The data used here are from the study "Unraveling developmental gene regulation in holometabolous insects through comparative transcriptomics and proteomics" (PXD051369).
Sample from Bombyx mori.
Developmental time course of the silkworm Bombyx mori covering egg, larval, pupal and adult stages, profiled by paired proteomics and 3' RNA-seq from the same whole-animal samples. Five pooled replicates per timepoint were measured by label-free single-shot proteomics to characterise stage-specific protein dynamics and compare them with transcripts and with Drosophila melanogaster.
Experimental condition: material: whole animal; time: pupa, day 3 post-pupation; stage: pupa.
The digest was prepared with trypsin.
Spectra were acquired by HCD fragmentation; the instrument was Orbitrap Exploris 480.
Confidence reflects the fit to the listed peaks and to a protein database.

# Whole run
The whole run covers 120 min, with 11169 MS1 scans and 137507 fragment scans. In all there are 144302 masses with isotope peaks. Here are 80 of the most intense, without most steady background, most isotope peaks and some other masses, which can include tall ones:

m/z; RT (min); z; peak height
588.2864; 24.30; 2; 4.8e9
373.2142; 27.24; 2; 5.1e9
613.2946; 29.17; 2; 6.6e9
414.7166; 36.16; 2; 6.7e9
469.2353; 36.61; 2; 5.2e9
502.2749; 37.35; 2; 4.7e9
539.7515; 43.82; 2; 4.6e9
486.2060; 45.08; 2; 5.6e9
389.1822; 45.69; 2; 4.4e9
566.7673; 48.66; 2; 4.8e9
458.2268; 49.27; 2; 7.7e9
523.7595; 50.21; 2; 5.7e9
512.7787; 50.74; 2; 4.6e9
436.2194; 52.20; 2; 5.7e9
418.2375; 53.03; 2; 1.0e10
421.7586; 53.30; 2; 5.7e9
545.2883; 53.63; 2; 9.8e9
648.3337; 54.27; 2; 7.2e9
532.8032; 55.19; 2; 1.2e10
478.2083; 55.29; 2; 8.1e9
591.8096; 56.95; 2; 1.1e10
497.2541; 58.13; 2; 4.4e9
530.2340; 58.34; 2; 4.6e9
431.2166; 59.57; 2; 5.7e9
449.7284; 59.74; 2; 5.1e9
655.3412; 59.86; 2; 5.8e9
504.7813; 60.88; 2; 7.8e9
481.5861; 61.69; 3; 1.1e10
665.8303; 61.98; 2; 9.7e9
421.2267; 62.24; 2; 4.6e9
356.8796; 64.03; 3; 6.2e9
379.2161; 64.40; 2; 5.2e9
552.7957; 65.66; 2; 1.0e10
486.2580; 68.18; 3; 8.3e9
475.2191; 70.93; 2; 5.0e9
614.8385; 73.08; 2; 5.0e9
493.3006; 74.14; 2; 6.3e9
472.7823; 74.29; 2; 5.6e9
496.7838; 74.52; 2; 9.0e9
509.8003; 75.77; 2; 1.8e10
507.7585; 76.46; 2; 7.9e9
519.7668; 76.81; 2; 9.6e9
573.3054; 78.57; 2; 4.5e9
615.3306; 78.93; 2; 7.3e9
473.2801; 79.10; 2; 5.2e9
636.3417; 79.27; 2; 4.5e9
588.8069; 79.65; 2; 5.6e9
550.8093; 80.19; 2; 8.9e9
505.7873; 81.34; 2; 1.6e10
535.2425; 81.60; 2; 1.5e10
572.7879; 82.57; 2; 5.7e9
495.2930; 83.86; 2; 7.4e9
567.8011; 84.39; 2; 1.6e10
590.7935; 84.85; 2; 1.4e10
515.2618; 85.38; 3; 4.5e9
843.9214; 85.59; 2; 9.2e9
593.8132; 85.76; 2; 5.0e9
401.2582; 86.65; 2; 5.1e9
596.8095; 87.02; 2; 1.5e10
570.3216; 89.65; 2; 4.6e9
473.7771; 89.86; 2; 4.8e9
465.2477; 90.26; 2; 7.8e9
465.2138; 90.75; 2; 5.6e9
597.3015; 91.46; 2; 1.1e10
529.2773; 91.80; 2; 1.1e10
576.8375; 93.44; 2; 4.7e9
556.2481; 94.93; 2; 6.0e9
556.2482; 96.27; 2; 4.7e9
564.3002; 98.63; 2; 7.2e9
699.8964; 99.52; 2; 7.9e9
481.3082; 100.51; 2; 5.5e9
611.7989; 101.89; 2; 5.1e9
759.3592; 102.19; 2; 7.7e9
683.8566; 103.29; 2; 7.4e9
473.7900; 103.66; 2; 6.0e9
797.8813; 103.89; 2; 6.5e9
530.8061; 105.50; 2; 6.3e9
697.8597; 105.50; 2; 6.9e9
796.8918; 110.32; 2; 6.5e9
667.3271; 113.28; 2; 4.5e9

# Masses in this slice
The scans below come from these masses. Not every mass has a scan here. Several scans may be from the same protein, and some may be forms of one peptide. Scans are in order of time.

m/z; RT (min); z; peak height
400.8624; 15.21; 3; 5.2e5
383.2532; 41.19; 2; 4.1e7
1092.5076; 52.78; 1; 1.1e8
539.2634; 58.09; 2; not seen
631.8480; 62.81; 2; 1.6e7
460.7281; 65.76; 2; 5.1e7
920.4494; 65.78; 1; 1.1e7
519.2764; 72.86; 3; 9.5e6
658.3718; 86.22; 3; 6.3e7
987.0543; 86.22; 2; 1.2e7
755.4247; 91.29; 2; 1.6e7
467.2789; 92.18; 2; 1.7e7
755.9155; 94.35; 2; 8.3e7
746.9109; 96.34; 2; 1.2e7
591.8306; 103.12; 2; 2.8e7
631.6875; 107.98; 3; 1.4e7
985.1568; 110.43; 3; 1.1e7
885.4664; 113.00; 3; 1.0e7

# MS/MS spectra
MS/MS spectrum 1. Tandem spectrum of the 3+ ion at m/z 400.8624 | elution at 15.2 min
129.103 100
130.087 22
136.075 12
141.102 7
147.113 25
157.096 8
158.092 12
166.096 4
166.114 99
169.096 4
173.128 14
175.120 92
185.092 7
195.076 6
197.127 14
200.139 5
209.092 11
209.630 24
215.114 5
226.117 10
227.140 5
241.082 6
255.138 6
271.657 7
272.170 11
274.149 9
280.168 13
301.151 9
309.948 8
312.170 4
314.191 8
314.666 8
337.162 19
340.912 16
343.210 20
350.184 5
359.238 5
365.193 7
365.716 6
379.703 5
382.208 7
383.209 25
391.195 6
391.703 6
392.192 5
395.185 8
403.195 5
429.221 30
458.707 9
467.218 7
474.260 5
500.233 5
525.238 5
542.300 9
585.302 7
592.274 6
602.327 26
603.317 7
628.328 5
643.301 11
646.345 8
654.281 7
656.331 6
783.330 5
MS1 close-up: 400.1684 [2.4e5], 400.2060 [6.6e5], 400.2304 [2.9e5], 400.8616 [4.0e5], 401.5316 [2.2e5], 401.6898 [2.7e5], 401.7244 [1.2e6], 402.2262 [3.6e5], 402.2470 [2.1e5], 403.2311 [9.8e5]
Peak labels:
  175.120 y1 +R
  166.114 y2²⁺ +R
  209.630 y3²⁺ +S
  274.149 y4²⁺ +E
  403.195 y6²⁺ +EE
  467.218 y7²⁺ +Q
  525.238 b4
  654.281 b5 +E
  783.330 b6 +E
  158.092 y1-NH3
  314.191 y2-NH3
  458.707 y7-NH3²⁺
  395.185 parent-NH3³⁺
Plausible peptides:
#1 [-17.0265]-QRQEEESRR (firm, 99%)
From: 26S proteasome non-ATPase regulatory subunit 4 (778515, Q2F5X3)

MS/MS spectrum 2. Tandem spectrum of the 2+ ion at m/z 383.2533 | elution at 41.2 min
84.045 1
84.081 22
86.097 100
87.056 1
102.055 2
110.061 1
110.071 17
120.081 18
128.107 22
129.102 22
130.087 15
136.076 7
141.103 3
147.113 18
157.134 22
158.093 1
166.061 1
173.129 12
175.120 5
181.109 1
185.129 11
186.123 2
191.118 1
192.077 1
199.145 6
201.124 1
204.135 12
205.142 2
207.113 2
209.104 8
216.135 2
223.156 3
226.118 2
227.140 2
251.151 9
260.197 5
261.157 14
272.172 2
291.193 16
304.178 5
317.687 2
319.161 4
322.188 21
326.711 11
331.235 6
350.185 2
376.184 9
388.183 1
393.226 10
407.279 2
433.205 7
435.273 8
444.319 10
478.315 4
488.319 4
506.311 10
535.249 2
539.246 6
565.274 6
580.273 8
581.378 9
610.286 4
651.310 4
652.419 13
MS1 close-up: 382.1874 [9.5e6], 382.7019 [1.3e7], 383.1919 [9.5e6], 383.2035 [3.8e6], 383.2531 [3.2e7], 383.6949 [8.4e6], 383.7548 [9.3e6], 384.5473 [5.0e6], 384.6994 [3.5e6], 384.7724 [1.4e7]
Peak labels:
  147.113 y1 +K
  260.197 y2 +L
  331.235 y3 +A
  444.319 y4 +L
  581.378 y5 +H
  291.193 y5²⁺
  652.419 y6 +A
  326.711 y6²⁺
  185.129 b2 +IA
  322.188 b3 +H
  435.273 b4 +L
  506.311 b5 +A
  129.102 y1-H2O
  130.087 y1-NH3
  304.178 b3-H2O
  157.134 a2
  407.279 a4
  478.315 a5
  181.109 int(AH-CO)
  209.104 int(AH)
  223.156 int(HL-CO)
  251.151 int(HL)
  393.226 int(AHLA)
  84.081 imm(K-NH3)
  86.097 imm(L/I)
  110.071 imm(H)
Plausible peptides:
#1 IAHLALK (firm, 99%)
From: 26S proteasome non-ATPase regulatory subunit 4 (778515, Q2F5X3)

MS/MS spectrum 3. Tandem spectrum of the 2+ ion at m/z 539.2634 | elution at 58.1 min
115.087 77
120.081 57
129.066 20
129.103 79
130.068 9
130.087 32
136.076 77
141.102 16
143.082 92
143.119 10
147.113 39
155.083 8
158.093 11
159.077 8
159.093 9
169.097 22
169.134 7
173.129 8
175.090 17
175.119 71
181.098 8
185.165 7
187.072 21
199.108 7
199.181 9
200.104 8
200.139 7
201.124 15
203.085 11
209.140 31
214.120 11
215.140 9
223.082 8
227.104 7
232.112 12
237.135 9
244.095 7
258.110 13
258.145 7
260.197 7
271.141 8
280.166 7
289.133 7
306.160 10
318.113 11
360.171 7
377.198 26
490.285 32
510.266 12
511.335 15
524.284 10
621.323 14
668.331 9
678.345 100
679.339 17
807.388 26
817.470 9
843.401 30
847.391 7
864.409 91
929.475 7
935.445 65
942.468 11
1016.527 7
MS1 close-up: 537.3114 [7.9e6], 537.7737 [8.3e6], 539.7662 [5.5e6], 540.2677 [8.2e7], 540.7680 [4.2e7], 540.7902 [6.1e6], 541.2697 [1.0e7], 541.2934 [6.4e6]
Peak labels:
  175.119 y1 +R
  306.160 y2 +M
  377.198 y3 +A
  490.285 y4 +L
  621.323 y5 +M
  678.345 y6 +G
  807.388 y7 +E
  864.409 y8 +G
  935.445 y9 +A
  143.082 b2 +AA
  214.120 b3 +A
  271.141 b4 +G
  158.093 y1-NH3
  289.133 y2-NH3
  360.171 y3-NH3
  115.087 a2
  129.066 int(AG)
  159.077 int(GE-CO)
  175.090 int(AM-CO)
  187.072 int(GE)
  200.104 int(AAG)
  203.085 int(AM)
  244.095 int(GEG)
  258.110 int(AGE)
  318.113 int(EGM)
Plausible peptides:
#1 AAAGEGMLAMR (firm, 99%)
From: SH3 domain-containing protein (A0A8R2CAG3)

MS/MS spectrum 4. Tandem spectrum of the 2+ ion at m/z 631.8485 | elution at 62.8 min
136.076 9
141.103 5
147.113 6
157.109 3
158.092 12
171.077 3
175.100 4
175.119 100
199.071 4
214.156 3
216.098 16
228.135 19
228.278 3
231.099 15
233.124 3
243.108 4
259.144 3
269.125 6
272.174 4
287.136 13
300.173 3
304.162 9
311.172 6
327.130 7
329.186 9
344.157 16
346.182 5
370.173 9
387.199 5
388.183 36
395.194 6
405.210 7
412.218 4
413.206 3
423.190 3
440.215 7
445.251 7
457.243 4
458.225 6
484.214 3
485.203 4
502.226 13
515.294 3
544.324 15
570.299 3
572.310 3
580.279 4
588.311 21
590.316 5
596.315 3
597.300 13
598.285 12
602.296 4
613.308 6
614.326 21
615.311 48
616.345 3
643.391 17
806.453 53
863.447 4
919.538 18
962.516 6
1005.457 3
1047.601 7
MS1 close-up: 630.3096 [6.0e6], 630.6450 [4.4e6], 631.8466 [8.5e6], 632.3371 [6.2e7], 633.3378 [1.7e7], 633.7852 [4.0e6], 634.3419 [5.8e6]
Peak labels:
  175.119 y1 +R
  346.182 y3 +NG
  445.251 y4 +V
  544.324 y5 +V
  643.391 y6 +V
  806.453 y7 +Y
  919.538 y8 +I
  1047.601 y9 +Q
  216.098 b2 +TN
  344.157 b3 +Q
  457.243 b4 +I
  157.109 y1-H2O
  158.092 y1-NH3
  199.071 b2-NH3
  327.130 b3-NH3
  440.215 b4-NH3
  602.296 b5-H2O
  243.108 int(NQ)
  136.076 imm(Y)
Plausible peptides:
#1 TNQIYVVVNGR (firm, 99%)
From: CN hydrolase domain-containing protein (A0A8R2APL8)

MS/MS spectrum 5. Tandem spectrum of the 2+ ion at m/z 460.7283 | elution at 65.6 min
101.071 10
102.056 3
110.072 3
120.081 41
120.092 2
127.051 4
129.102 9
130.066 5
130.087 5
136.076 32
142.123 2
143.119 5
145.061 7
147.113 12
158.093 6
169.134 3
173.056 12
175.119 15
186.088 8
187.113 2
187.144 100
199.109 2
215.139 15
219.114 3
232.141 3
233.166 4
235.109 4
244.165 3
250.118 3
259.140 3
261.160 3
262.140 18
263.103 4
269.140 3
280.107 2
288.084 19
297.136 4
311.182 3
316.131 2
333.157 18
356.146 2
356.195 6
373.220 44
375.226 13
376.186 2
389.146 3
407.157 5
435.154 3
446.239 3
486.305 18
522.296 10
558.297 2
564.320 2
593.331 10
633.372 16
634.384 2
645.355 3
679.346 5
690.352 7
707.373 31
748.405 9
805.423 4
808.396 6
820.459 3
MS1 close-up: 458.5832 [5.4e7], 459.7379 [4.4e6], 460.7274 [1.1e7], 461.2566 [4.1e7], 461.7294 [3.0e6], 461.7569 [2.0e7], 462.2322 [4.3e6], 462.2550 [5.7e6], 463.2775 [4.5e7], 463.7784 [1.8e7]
Peak labels:
  175.119 y1 +R
  373.220 y3 +PT
  486.305 y4 +L
  633.372 y5 +F
  748.405 y6 +D
  805.423 y7 +G
  173.056 b2 +N[+0.9840]G
  288.084 b3 +D
  435.154 b4 +F
  158.093 y1-NH3
  259.140 y2-NH3
  356.195 y3-NH3
  145.061 a2
  407.157 a4
  376.186 int(DFL)
  120.081 imm(F)
Plausible peptides:
#1 N[+0.9840]GDFLPTR (firm, 99%)
From: 26S proteasome non-ATPase regulatory subunit 4 (778515, Q2F5X3)

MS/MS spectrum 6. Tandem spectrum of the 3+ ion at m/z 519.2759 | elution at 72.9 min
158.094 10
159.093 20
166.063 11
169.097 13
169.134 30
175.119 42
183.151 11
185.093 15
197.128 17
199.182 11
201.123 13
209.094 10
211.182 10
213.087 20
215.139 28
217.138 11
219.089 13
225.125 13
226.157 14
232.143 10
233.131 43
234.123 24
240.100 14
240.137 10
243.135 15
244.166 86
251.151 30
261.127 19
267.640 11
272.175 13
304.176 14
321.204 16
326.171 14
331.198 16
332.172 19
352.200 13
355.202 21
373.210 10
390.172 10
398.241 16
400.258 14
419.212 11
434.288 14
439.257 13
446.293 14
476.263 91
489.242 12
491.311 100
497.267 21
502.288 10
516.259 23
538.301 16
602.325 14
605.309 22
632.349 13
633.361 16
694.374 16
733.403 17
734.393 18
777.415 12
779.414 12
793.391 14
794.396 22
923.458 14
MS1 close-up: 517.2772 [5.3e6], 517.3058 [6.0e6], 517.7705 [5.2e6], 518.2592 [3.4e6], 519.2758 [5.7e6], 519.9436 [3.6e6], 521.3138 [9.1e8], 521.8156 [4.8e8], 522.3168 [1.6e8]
Peak labels:
  244.166 y2 +PK
  373.210 y3 +E
  633.361 y5 +LF
  251.151 b2 +IH
  352.200 b3 +T
  538.301 b5 +VS
  923.458 b9
  226.157 y2-H2O
  355.202 y3-H2O
  734.393 b7-H2O
Plausible peptides:
#1 IHTVSVDGNLFEPK (good, 90%)
From: Leucine-rich repeat-containing protein 57 (101741815, A0A8R1WIS6)

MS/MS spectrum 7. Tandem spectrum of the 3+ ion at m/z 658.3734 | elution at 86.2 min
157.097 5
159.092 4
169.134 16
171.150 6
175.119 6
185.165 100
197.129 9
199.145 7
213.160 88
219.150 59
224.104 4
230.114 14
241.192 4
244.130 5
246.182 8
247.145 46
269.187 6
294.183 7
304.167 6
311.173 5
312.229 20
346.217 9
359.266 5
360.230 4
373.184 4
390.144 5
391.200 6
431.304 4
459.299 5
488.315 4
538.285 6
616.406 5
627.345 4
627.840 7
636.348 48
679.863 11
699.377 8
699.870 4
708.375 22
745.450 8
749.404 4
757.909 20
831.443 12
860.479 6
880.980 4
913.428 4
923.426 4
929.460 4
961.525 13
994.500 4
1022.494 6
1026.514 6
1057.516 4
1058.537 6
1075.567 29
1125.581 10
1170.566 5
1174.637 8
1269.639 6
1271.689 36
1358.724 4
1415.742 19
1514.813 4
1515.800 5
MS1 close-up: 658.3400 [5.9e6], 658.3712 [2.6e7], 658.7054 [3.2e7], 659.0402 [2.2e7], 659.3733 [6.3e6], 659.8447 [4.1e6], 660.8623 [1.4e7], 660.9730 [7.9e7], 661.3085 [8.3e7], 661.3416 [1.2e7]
Peak labels:
  246.182 y2 +VK
  359.266 y3 +L
  616.406 y5 +KE
  745.450 y6 +E
  860.479 y7 +D
  961.525 y8 +T
  1075.567 y9 +N
  538.285 y9²⁺
  1174.637 y10 +V
  1271.689 y11 +P
  636.348 y11²⁺
  1358.724 y12 +S
  679.863 y12²⁺
  1415.742 y13 +G
  708.375 y13²⁺
  1514.813 y14 +V
  757.909 y14²⁺
  831.443 y15²⁺ +F
  880.980 y16²⁺ +V
  213.160 b2 +IV
  312.229 b3 +V
  459.299 b4 +F
  1058.537 y9-NH3
  627.345 y11-H2O²⁺
  627.840 y11-NH3²⁺
  185.165 a2
  431.304 a4
  157.097 int(VG)
  169.134 int(PV-CO)
  171.150 int(VV-CO)
  197.129 int(PV)
  199.145 int(VV)
  219.150 int(VF-CO)
  244.130 int(VGS)
  247.145 int(VF)
  304.167 int(FVG)
  311.173 int(PVN)
  346.217 int(VVF)
  391.200 int(FVGS)
Plausible peptides:
#1 IVVFVGSPVNTDEKELVK (firm, 99%)
From: 26S proteasome non-ATPase regulatory subunit 4 (778515, Q2F5X3)

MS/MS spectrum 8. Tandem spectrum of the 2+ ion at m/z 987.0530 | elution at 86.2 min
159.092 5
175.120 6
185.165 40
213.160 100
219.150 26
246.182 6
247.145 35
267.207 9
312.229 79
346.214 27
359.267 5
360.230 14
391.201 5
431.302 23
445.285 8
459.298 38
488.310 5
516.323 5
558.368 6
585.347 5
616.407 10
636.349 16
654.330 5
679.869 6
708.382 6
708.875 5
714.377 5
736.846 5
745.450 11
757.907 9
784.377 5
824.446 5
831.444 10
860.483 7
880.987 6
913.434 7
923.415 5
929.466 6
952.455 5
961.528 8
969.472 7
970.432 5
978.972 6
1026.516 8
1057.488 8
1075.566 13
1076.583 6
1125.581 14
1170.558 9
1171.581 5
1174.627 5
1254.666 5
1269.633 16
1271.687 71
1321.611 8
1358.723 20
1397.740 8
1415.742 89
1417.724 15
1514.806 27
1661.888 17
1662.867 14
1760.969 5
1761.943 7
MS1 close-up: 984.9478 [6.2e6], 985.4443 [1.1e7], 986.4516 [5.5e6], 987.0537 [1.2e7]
The same neutral mass as scan 7, at another charge and at about the same time. Shared peaks include that scan's y12, y12²⁺, y13, y13²⁺, y14, y14²⁺, y15²⁺ and y16²⁺.
Peak labels:
  246.182 y2 +VK
  359.267 y3 +L
  488.310 y4 +E
  616.407 y5 +K
  745.450 y6 +E
  860.483 y7 +D
  961.528 y8 +T
  1075.566 y9 +N
  1174.627 y10 +V
  1271.687 y11 +P
  636.349 y11²⁺
  1358.723 y12 +S
  679.869 y12²⁺
  1415.742 y13 +G
  708.382 y13²⁺
  1514.806 y14 +V
  757.907 y14²⁺
  1661.888 y15 +F
  831.444 y15²⁺
  880.987 y16²⁺ +V
  213.160 b2 +IV
  312.229 b3 +V
  459.298 b4 +F
  558.368 b5 +V
  1254.666 y11-NH3
  1397.740 y13-H2O
  185.165 a2
  431.302 a4
  219.150 int(VF-CO)
  247.145 int(VF)
  346.214 int(VVF)
  391.201 int(FVGS)
  445.285 int(VVFV)
Plausible peptides:
#1 IVVFVGSPVNTDEKELVK (firm, 99%)
From: 26S proteasome non-ATPase regulatory subunit 4 (778515, Q2F5X3)

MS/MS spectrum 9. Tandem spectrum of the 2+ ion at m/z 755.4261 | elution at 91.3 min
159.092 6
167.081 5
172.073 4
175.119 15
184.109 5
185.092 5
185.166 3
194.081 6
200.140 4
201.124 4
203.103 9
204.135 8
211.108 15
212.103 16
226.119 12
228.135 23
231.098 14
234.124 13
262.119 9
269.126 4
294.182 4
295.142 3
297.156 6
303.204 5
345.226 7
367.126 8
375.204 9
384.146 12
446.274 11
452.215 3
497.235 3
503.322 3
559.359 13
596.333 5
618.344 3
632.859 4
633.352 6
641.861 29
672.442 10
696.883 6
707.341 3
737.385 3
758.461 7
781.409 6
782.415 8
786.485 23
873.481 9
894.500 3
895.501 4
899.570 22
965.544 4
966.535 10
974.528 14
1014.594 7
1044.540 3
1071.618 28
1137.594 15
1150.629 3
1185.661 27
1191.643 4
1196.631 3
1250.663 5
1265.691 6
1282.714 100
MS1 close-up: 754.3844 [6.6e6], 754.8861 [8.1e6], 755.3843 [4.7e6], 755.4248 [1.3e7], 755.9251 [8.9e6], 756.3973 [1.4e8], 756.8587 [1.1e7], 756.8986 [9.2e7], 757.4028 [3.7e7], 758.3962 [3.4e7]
Peak labels:
  175.119 y1 +R
  345.226 y3 +GI
  446.274 y4 +T
  559.359 y5 +L
  672.442 y6 +L
  786.485 y7 +N
  899.570 y8 +I
  1014.594 y9 +D
  1071.618 y10 +G
  1185.661 y11 +N
  1282.714 y12 +P
  641.861 y12²⁺
  228.135 b2 +VQ
  1265.691 y12-NH3
  632.859 y12-H2O²⁺
  633.352 y12-NH3²⁺
  696.883 y13-H2O²⁺
  211.108 b2-NH3
  707.341 b7-NH3
  200.140 a2
  172.073 int(NG)
  184.109 int(PN-CO)
  212.103 int(PN)
  226.119 int(QP)
  269.126 int(PNG)
  497.235 int(PNGDI)
Plausible peptides:
#1 VQPNGDINLLTGIR (firm, 99%)
From: 26S proteasome non-ATPase regulatory subunit 4 (778515, Q2F5X3)

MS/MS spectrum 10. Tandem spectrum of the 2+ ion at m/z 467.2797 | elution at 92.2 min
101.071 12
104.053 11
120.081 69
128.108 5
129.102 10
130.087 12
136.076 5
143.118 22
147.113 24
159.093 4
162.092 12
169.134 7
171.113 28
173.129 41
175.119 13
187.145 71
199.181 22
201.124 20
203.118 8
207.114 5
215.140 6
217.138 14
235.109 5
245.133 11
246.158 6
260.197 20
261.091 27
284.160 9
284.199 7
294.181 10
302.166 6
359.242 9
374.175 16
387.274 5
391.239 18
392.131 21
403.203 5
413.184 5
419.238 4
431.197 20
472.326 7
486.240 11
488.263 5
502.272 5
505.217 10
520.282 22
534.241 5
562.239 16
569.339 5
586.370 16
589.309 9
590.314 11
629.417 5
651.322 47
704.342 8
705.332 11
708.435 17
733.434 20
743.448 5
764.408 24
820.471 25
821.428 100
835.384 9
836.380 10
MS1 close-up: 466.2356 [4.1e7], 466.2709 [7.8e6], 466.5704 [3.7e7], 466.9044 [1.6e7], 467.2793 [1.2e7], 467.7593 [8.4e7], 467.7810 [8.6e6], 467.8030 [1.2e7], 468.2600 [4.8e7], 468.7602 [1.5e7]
Peak labels:
  175.119 y1 +R
  246.158 y2 +A
  359.242 y3 +L
  472.326 y4 +L
  586.370 y5 +N
  733.434 y6 +F
  820.471 y7 +S
  201.124 b2 +LS
  569.339 y5-NH3
  173.129 a2
  120.081 imm(F)
Plausible peptides:
#1 LSFNLLAR (firm, 99%)
From: SH3 domain-containing protein (A0A8R2CAG3)
Looks chimeric with: LGLMEMIK/2 at m/z 467.76, with y1 147.113, b2 171.113, y2 260.197, b3 284.199, y3 391.239, y4 520.282, y5 651.322, y6 764.408, y7 821.428

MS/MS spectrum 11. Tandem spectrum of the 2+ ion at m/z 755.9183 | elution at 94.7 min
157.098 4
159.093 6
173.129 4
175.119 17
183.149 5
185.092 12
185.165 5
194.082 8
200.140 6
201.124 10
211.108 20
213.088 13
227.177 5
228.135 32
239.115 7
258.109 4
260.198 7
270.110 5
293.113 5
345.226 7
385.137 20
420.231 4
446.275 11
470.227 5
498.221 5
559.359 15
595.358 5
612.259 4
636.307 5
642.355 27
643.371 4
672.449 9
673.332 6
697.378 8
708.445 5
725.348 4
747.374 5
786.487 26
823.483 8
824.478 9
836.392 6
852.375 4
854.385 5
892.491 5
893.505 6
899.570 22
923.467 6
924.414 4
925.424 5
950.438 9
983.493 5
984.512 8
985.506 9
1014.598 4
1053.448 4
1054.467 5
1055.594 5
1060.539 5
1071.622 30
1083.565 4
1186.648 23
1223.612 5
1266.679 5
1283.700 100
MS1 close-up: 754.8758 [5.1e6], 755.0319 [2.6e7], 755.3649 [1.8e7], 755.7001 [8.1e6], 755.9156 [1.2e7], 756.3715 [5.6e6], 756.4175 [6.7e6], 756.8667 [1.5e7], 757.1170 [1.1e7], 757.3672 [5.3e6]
Against scan 9, this peptide measures about 0.98 Da heavier. The peaks in common include that scan's y3, y4, y5, y6, y7, y8, y9 and y10. Moved by the same mass, divided by the ion's charge: that scan's y11 to 1186.648, y12 to 1283.700, y12²⁺ to 642.355.
Peak labels:
  175.119 y1 +R
  345.226 y3 +GI
  446.275 y4 +T
  559.359 y5 +L
  672.449 y6 +L
  786.487 y7 +N
  899.570 y8 +I
  1014.598 y9 +D
  1071.622 y10 +G
  1186.648 y11 +N[+0.9840]
  1283.700 y12 +P
  642.355 y12²⁺
  228.135 b2 +VQ
  612.259 b6
  725.348 b7 +I
  1266.679 y12-NH3
  697.378 y13-H2O²⁺
  211.108 b2-NH3
  200.140 a2
  185.092 int(PN[+0.9840]-CO)
  213.088 int(PN[+0.9840])
  227.177 int(LL)
  270.110 int(PN[+0.9840]G)
  385.137 int(PN[+0.9840]GD)
  498.221 int(PN[+0.9840]GDI)
Plausible peptides:
#1 VQPN[+0.9840]GDINLLTGIR (firm, 99%)
From: 26S proteasome non-ATPase regulatory subunit 4 (778515, Q2F5X3)

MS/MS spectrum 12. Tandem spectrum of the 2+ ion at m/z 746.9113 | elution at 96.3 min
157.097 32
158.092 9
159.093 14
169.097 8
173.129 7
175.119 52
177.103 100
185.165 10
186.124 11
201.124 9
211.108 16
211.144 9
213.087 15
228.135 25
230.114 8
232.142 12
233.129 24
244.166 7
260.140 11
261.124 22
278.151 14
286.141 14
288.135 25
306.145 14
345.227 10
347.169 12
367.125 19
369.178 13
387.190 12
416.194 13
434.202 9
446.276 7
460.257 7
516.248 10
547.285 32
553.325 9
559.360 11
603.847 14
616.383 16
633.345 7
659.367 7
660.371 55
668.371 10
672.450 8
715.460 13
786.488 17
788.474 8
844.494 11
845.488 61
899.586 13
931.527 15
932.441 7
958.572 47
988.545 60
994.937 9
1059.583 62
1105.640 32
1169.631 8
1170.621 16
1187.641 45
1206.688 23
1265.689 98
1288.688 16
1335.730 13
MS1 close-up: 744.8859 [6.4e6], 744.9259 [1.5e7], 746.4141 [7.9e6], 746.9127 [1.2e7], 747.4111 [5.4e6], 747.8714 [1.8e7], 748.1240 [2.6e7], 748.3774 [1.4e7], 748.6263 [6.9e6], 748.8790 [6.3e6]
Compared with scan 9, the neutral mass is about 17.03 Da lighter. Shared peaks include that scan's b2, y1, y3, y4, y5, y6, y7 and y8. Shifted by that mass, divided by the ion's charge: scan 9's y12 to 1265.689, y12²⁺ to 633.345.
Peak labels:
  175.119 y1 +R
  345.227 y3 +GI
  446.276 y4 +T
  559.360 y5 +L
  672.450 y6 +L
  786.488 y7 +N
  899.586 y8 +I
  1265.689 y12
  633.345 y12²⁺
  228.135 b2 +VQ
  158.092 y1-NH3
  211.108 b2-NH3
Plausible peptides:
#1 VQPN[-17.0265]GDINLLTGIR (fair, 70%)
From: 26S proteasome non-ATPase regulatory subunit 4 (778515, Q2F5X3), if the peptide is right

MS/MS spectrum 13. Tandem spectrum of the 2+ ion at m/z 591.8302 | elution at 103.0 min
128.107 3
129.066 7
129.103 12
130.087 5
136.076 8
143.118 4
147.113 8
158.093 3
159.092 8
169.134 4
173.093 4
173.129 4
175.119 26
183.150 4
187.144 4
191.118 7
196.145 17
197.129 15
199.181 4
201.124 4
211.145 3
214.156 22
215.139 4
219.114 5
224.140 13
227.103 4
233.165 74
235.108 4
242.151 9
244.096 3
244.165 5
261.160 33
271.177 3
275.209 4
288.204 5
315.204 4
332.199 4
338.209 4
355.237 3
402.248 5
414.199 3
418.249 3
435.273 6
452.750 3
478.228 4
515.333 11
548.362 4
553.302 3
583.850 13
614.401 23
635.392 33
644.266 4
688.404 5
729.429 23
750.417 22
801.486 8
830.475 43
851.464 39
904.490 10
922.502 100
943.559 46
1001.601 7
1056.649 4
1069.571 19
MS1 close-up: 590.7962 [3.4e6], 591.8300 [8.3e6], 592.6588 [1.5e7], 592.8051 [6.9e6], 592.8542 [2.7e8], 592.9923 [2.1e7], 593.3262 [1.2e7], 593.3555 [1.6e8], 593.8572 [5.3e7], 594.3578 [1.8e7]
Peak labels:
  175.119 y1 +R
  288.204 y2 +L
  435.273 y3 +F
  548.362 y4 +L
  635.392 y5 +S
  750.417 y6 +D
  851.464 y7 +T
  922.502 y8 +A
  1069.571 y9 +F
  261.160 b2 +LF
  332.199 b3 +A
  158.093 y1-NH3
  271.177 y2-NH3
  418.249 y3-NH3
  904.490 y8-H2O
  452.750 y8-H2O²⁺
  233.165 a2
  173.093 int(AT)
  173.129 int(SL-CO)
  191.118 int(FA-CO)
  201.124 int(SL)
  219.114 int(FA)
Plausible peptides:
#1 LFATDSLFLR (firm, 99%)
From: LysM domain-containing protein (A0A8R2M743)

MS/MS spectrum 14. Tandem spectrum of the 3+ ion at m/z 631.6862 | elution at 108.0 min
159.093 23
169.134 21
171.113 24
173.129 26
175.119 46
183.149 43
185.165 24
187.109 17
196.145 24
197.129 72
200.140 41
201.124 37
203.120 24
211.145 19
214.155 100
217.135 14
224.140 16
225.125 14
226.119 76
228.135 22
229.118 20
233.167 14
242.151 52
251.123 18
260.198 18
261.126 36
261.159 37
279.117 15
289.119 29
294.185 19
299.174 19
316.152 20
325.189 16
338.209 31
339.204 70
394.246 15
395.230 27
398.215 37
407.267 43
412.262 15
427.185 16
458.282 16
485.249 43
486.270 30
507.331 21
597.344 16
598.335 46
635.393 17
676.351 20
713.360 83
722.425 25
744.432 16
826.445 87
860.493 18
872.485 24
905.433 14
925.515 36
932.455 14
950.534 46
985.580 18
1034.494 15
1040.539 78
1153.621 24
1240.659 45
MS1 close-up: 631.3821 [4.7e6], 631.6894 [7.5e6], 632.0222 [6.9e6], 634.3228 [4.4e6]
Peak labels:
  261.159 y2 +NK
  398.215 y3 +H
  485.249 y4 +S
  598.335 y5 +L
  713.360 y6 +D
  826.445 y7 +L
  925.515 y8 +V
  1040.539 y9 +D
  1153.621 y10 +L
  1240.659 y11 +S
  242.151 b2 +QI
  412.262 b4 +LG
  676.351 y12-NH3²⁺
  224.140 b2-H2O
  225.125 b2-NH3
  338.209 b3-NH3
  394.246 b4-H2O
  395.230 b4-NH3
  507.331 b5-H2O
  635.393 b6-H2O
  722.425 b7-H2O
  950.534 b9-H2O
  214.155 a2
  171.113 int(LG)
  173.129 int(SL-CO)
  201.124 int(SL)
  229.118 int(LD)
  299.174 int(GLQ)
  316.152 int(SLD)
Plausible peptides:
#1 QILGLQSLDVLDLSHNK (firm, 99%)
From: Leucine-rich repeat-containing protein 57 (101741815, A0A8R1WIS6)

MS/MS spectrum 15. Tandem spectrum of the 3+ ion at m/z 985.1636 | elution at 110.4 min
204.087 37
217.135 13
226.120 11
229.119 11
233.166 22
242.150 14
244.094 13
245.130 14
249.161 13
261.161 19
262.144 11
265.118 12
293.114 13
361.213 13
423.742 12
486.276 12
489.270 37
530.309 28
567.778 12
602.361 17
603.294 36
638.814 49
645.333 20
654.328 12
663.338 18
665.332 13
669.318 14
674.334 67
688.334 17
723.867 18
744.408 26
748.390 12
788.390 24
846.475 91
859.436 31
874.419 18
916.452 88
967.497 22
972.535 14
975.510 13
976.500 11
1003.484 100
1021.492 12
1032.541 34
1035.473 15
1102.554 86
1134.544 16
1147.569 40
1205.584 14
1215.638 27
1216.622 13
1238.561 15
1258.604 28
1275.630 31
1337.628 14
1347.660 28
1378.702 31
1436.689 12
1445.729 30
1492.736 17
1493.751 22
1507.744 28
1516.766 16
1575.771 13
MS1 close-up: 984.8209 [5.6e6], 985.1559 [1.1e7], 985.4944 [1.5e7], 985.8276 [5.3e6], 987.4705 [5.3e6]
Peak labels:
  530.309 y4
  645.333 y5 +D
  744.408 y6 +V
  859.436 y7 +D
  916.452 y8 +G
  1003.484 y9 +S
  1102.554 y10 +V
  1215.638 y11 +I
  1378.702 y12 +Y
  1507.744 y13 +E
  1035.473 b9
  1134.544 b10 +V
  567.778 b10²⁺
  1205.584 b11 +A
  603.294 b11²⁺
  638.814 b12²⁺ +A
  1347.660 b13 +A
  674.334 b13²⁺
  723.867 b14²⁺ +V
  1575.771 b15 +E
  788.390 b15²⁺
  1258.604 b12-H2O
  665.332 b13-H2O²⁺
  226.120 int(PQ)
  229.119 int(VE)
  242.150 int(VAA)
  244.094 int(QD)
  265.118 int(EY-CO)
  293.114 int(EY)
Plausible peptides:
#1 KSTPQDSQYVAAAVEYIVSGDVDQNIR (good, 90%)
From: CN hydrolase domain-containing protein (A0A8R2APL8)

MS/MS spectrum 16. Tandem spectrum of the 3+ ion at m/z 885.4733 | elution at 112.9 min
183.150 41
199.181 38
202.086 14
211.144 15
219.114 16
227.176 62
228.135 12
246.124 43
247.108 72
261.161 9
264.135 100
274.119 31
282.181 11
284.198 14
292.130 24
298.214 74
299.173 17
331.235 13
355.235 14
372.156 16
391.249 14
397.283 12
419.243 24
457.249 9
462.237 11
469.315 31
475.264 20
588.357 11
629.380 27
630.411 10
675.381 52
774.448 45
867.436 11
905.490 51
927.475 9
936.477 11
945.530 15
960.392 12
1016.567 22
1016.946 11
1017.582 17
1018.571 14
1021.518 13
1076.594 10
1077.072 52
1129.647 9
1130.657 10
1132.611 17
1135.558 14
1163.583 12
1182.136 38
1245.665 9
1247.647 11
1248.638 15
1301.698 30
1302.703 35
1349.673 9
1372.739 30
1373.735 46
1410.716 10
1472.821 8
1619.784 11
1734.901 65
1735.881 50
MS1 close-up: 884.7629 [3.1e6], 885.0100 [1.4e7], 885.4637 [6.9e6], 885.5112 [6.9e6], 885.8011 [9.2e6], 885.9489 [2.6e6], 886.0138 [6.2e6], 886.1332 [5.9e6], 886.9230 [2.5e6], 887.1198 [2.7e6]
Peak labels:
  475.264 y5
  588.357 y6 +I
  675.381 y7 +S
  774.448 y8 +V
  905.490 y9 +M
  1018.571 y10 +I
  1132.611 y11 +N
  1247.647 y12 +D
  1410.716 y13 +Y
  1734.901 y16 +PNL
  936.477 y17²⁺ +H
  1077.072 y20²⁺ +PAL
  1182.136 y22²⁺ +PI
  292.130 b2 +QY
  457.249 y5-H2O
  927.475 y17-H2O²⁺
  274.119 b2-H2O
  372.156 b3-NH3
  1619.784 b14-NH3
  264.135 a2
  282.181 int(IPA)
  419.243 int(PALH)
  629.380 int(PIPALH)
Plausible peptides:
#1 QYPIPALHPNLYDNIMVSISAAAR (good, 90%)
From: CN hydrolase domain-containing protein (A0A8R2APL8)
Looks chimeric with: LLAVAGDLADAESLVALK/2 at m/z 885.01, with b2 227.176, b3 298.214, y3 331.235, b4 397.283, y9 945.530, y10 1016.567, y11 1129.647, y13 1301.698, y14 1372.739

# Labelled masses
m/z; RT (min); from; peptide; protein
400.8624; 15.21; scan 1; [-17.0265]-QRQEEESRR; 26S proteasome non-ATPase regulatory subunit 4 (Q2F5X3)
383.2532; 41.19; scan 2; IAHLALK; 26S proteasome non-ATPase regulatory subunit 4 (Q2F5X3)
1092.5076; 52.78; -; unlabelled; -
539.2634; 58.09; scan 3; AAAGEGMLAMR; SH3 domain-containing protein (A0A8R2CAG3)
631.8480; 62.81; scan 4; TNQIYVVVNGR; CN hydrolase domain-containing protein (A0A8R2APL8)
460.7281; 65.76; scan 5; N[+0.9840]GDFLPTR; 26S proteasome non-ATPase regulatory subunit 4 (Q2F5X3)
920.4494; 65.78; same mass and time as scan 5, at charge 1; N[+0.9840]GDFLPTR; 26S proteasome non-ATPase regulatory subunit 4 (Q2F5X3)
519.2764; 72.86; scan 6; IHTVSVDGNLFEPK; Leucine-rich repeat-containing protein 57 (A0A8R1WIS6)
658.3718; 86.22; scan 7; IVVFVGSPVNTDEKELVK; 26S proteasome non-ATPase regulatory subunit 4 (Q2F5X3)
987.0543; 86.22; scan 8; IVVFVGSPVNTDEKELVK; 26S proteasome non-ATPase regulatory subunit 4 (Q2F5X3)
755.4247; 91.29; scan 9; VQPNGDINLLTGIR; 26S proteasome non-ATPase regulatory subunit 4 (Q2F5X3)
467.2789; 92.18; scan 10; LSFNLLAR; SH3 domain-containing protein (A0A8R2CAG3)
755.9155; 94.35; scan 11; VQPN[+0.9840]GDINLLTGIR; 26S proteasome non-ATPase regulatory subunit 4 (Q2F5X3)
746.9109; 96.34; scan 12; VQPN[-17.0265]GDINLLTGIR (uncertain); 26S proteasome non-ATPase regulatory subunit 4 (Q2F5X3), if the peptide is right
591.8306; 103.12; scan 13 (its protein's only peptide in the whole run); LFATDSLFLR; LysM domain-containing protein (A0A8R2M743) (rests on one peptide)
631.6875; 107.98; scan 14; QILGLQSLDVLDLSHNK; Leucine-rich repeat-containing protein 57 (A0A8R1WIS6)
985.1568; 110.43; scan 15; KSTPQDSQYVAAAVEYIVSGDVDQNIR; CN hydrolase domain-containing protein (A0A8R2APL8)
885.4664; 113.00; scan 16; QYPIPALHPNLYDNIMVSISAAAR; CN hydrolase domain-containing protein (A0A8R2APL8)

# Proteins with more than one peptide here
- Scans 1, 2, 5, 7, 8, 9 and 11: 5 peptides of 26S proteasome non-ATPase regulatory subunit 4 (778515, Q2F5X3). These scans cover residues 18-25, 77-97, 108-125 and 232-240 of its 362 residues. Scan 12 may belong here too.
- Scans 3 and 10: 2 peptides of SH3 domain-containing protein (A0A8R2CAG3). These scans cover residues 290-300 and 318-325 of its 801 residues.
- Scans 4, 15 and 16: 3 peptides of CN hydrolase domain-containing protein (A0A8R2APL8). These scans cover residues 20-46 and 87-121 of its 542 residues.
- Scans 6 and 14: 2 peptides of Leucine-rich repeat-containing protein 57 (101741815, A0A8R1WIS6). These scans cover residues 125-141 and 202-215 of its 238 residues.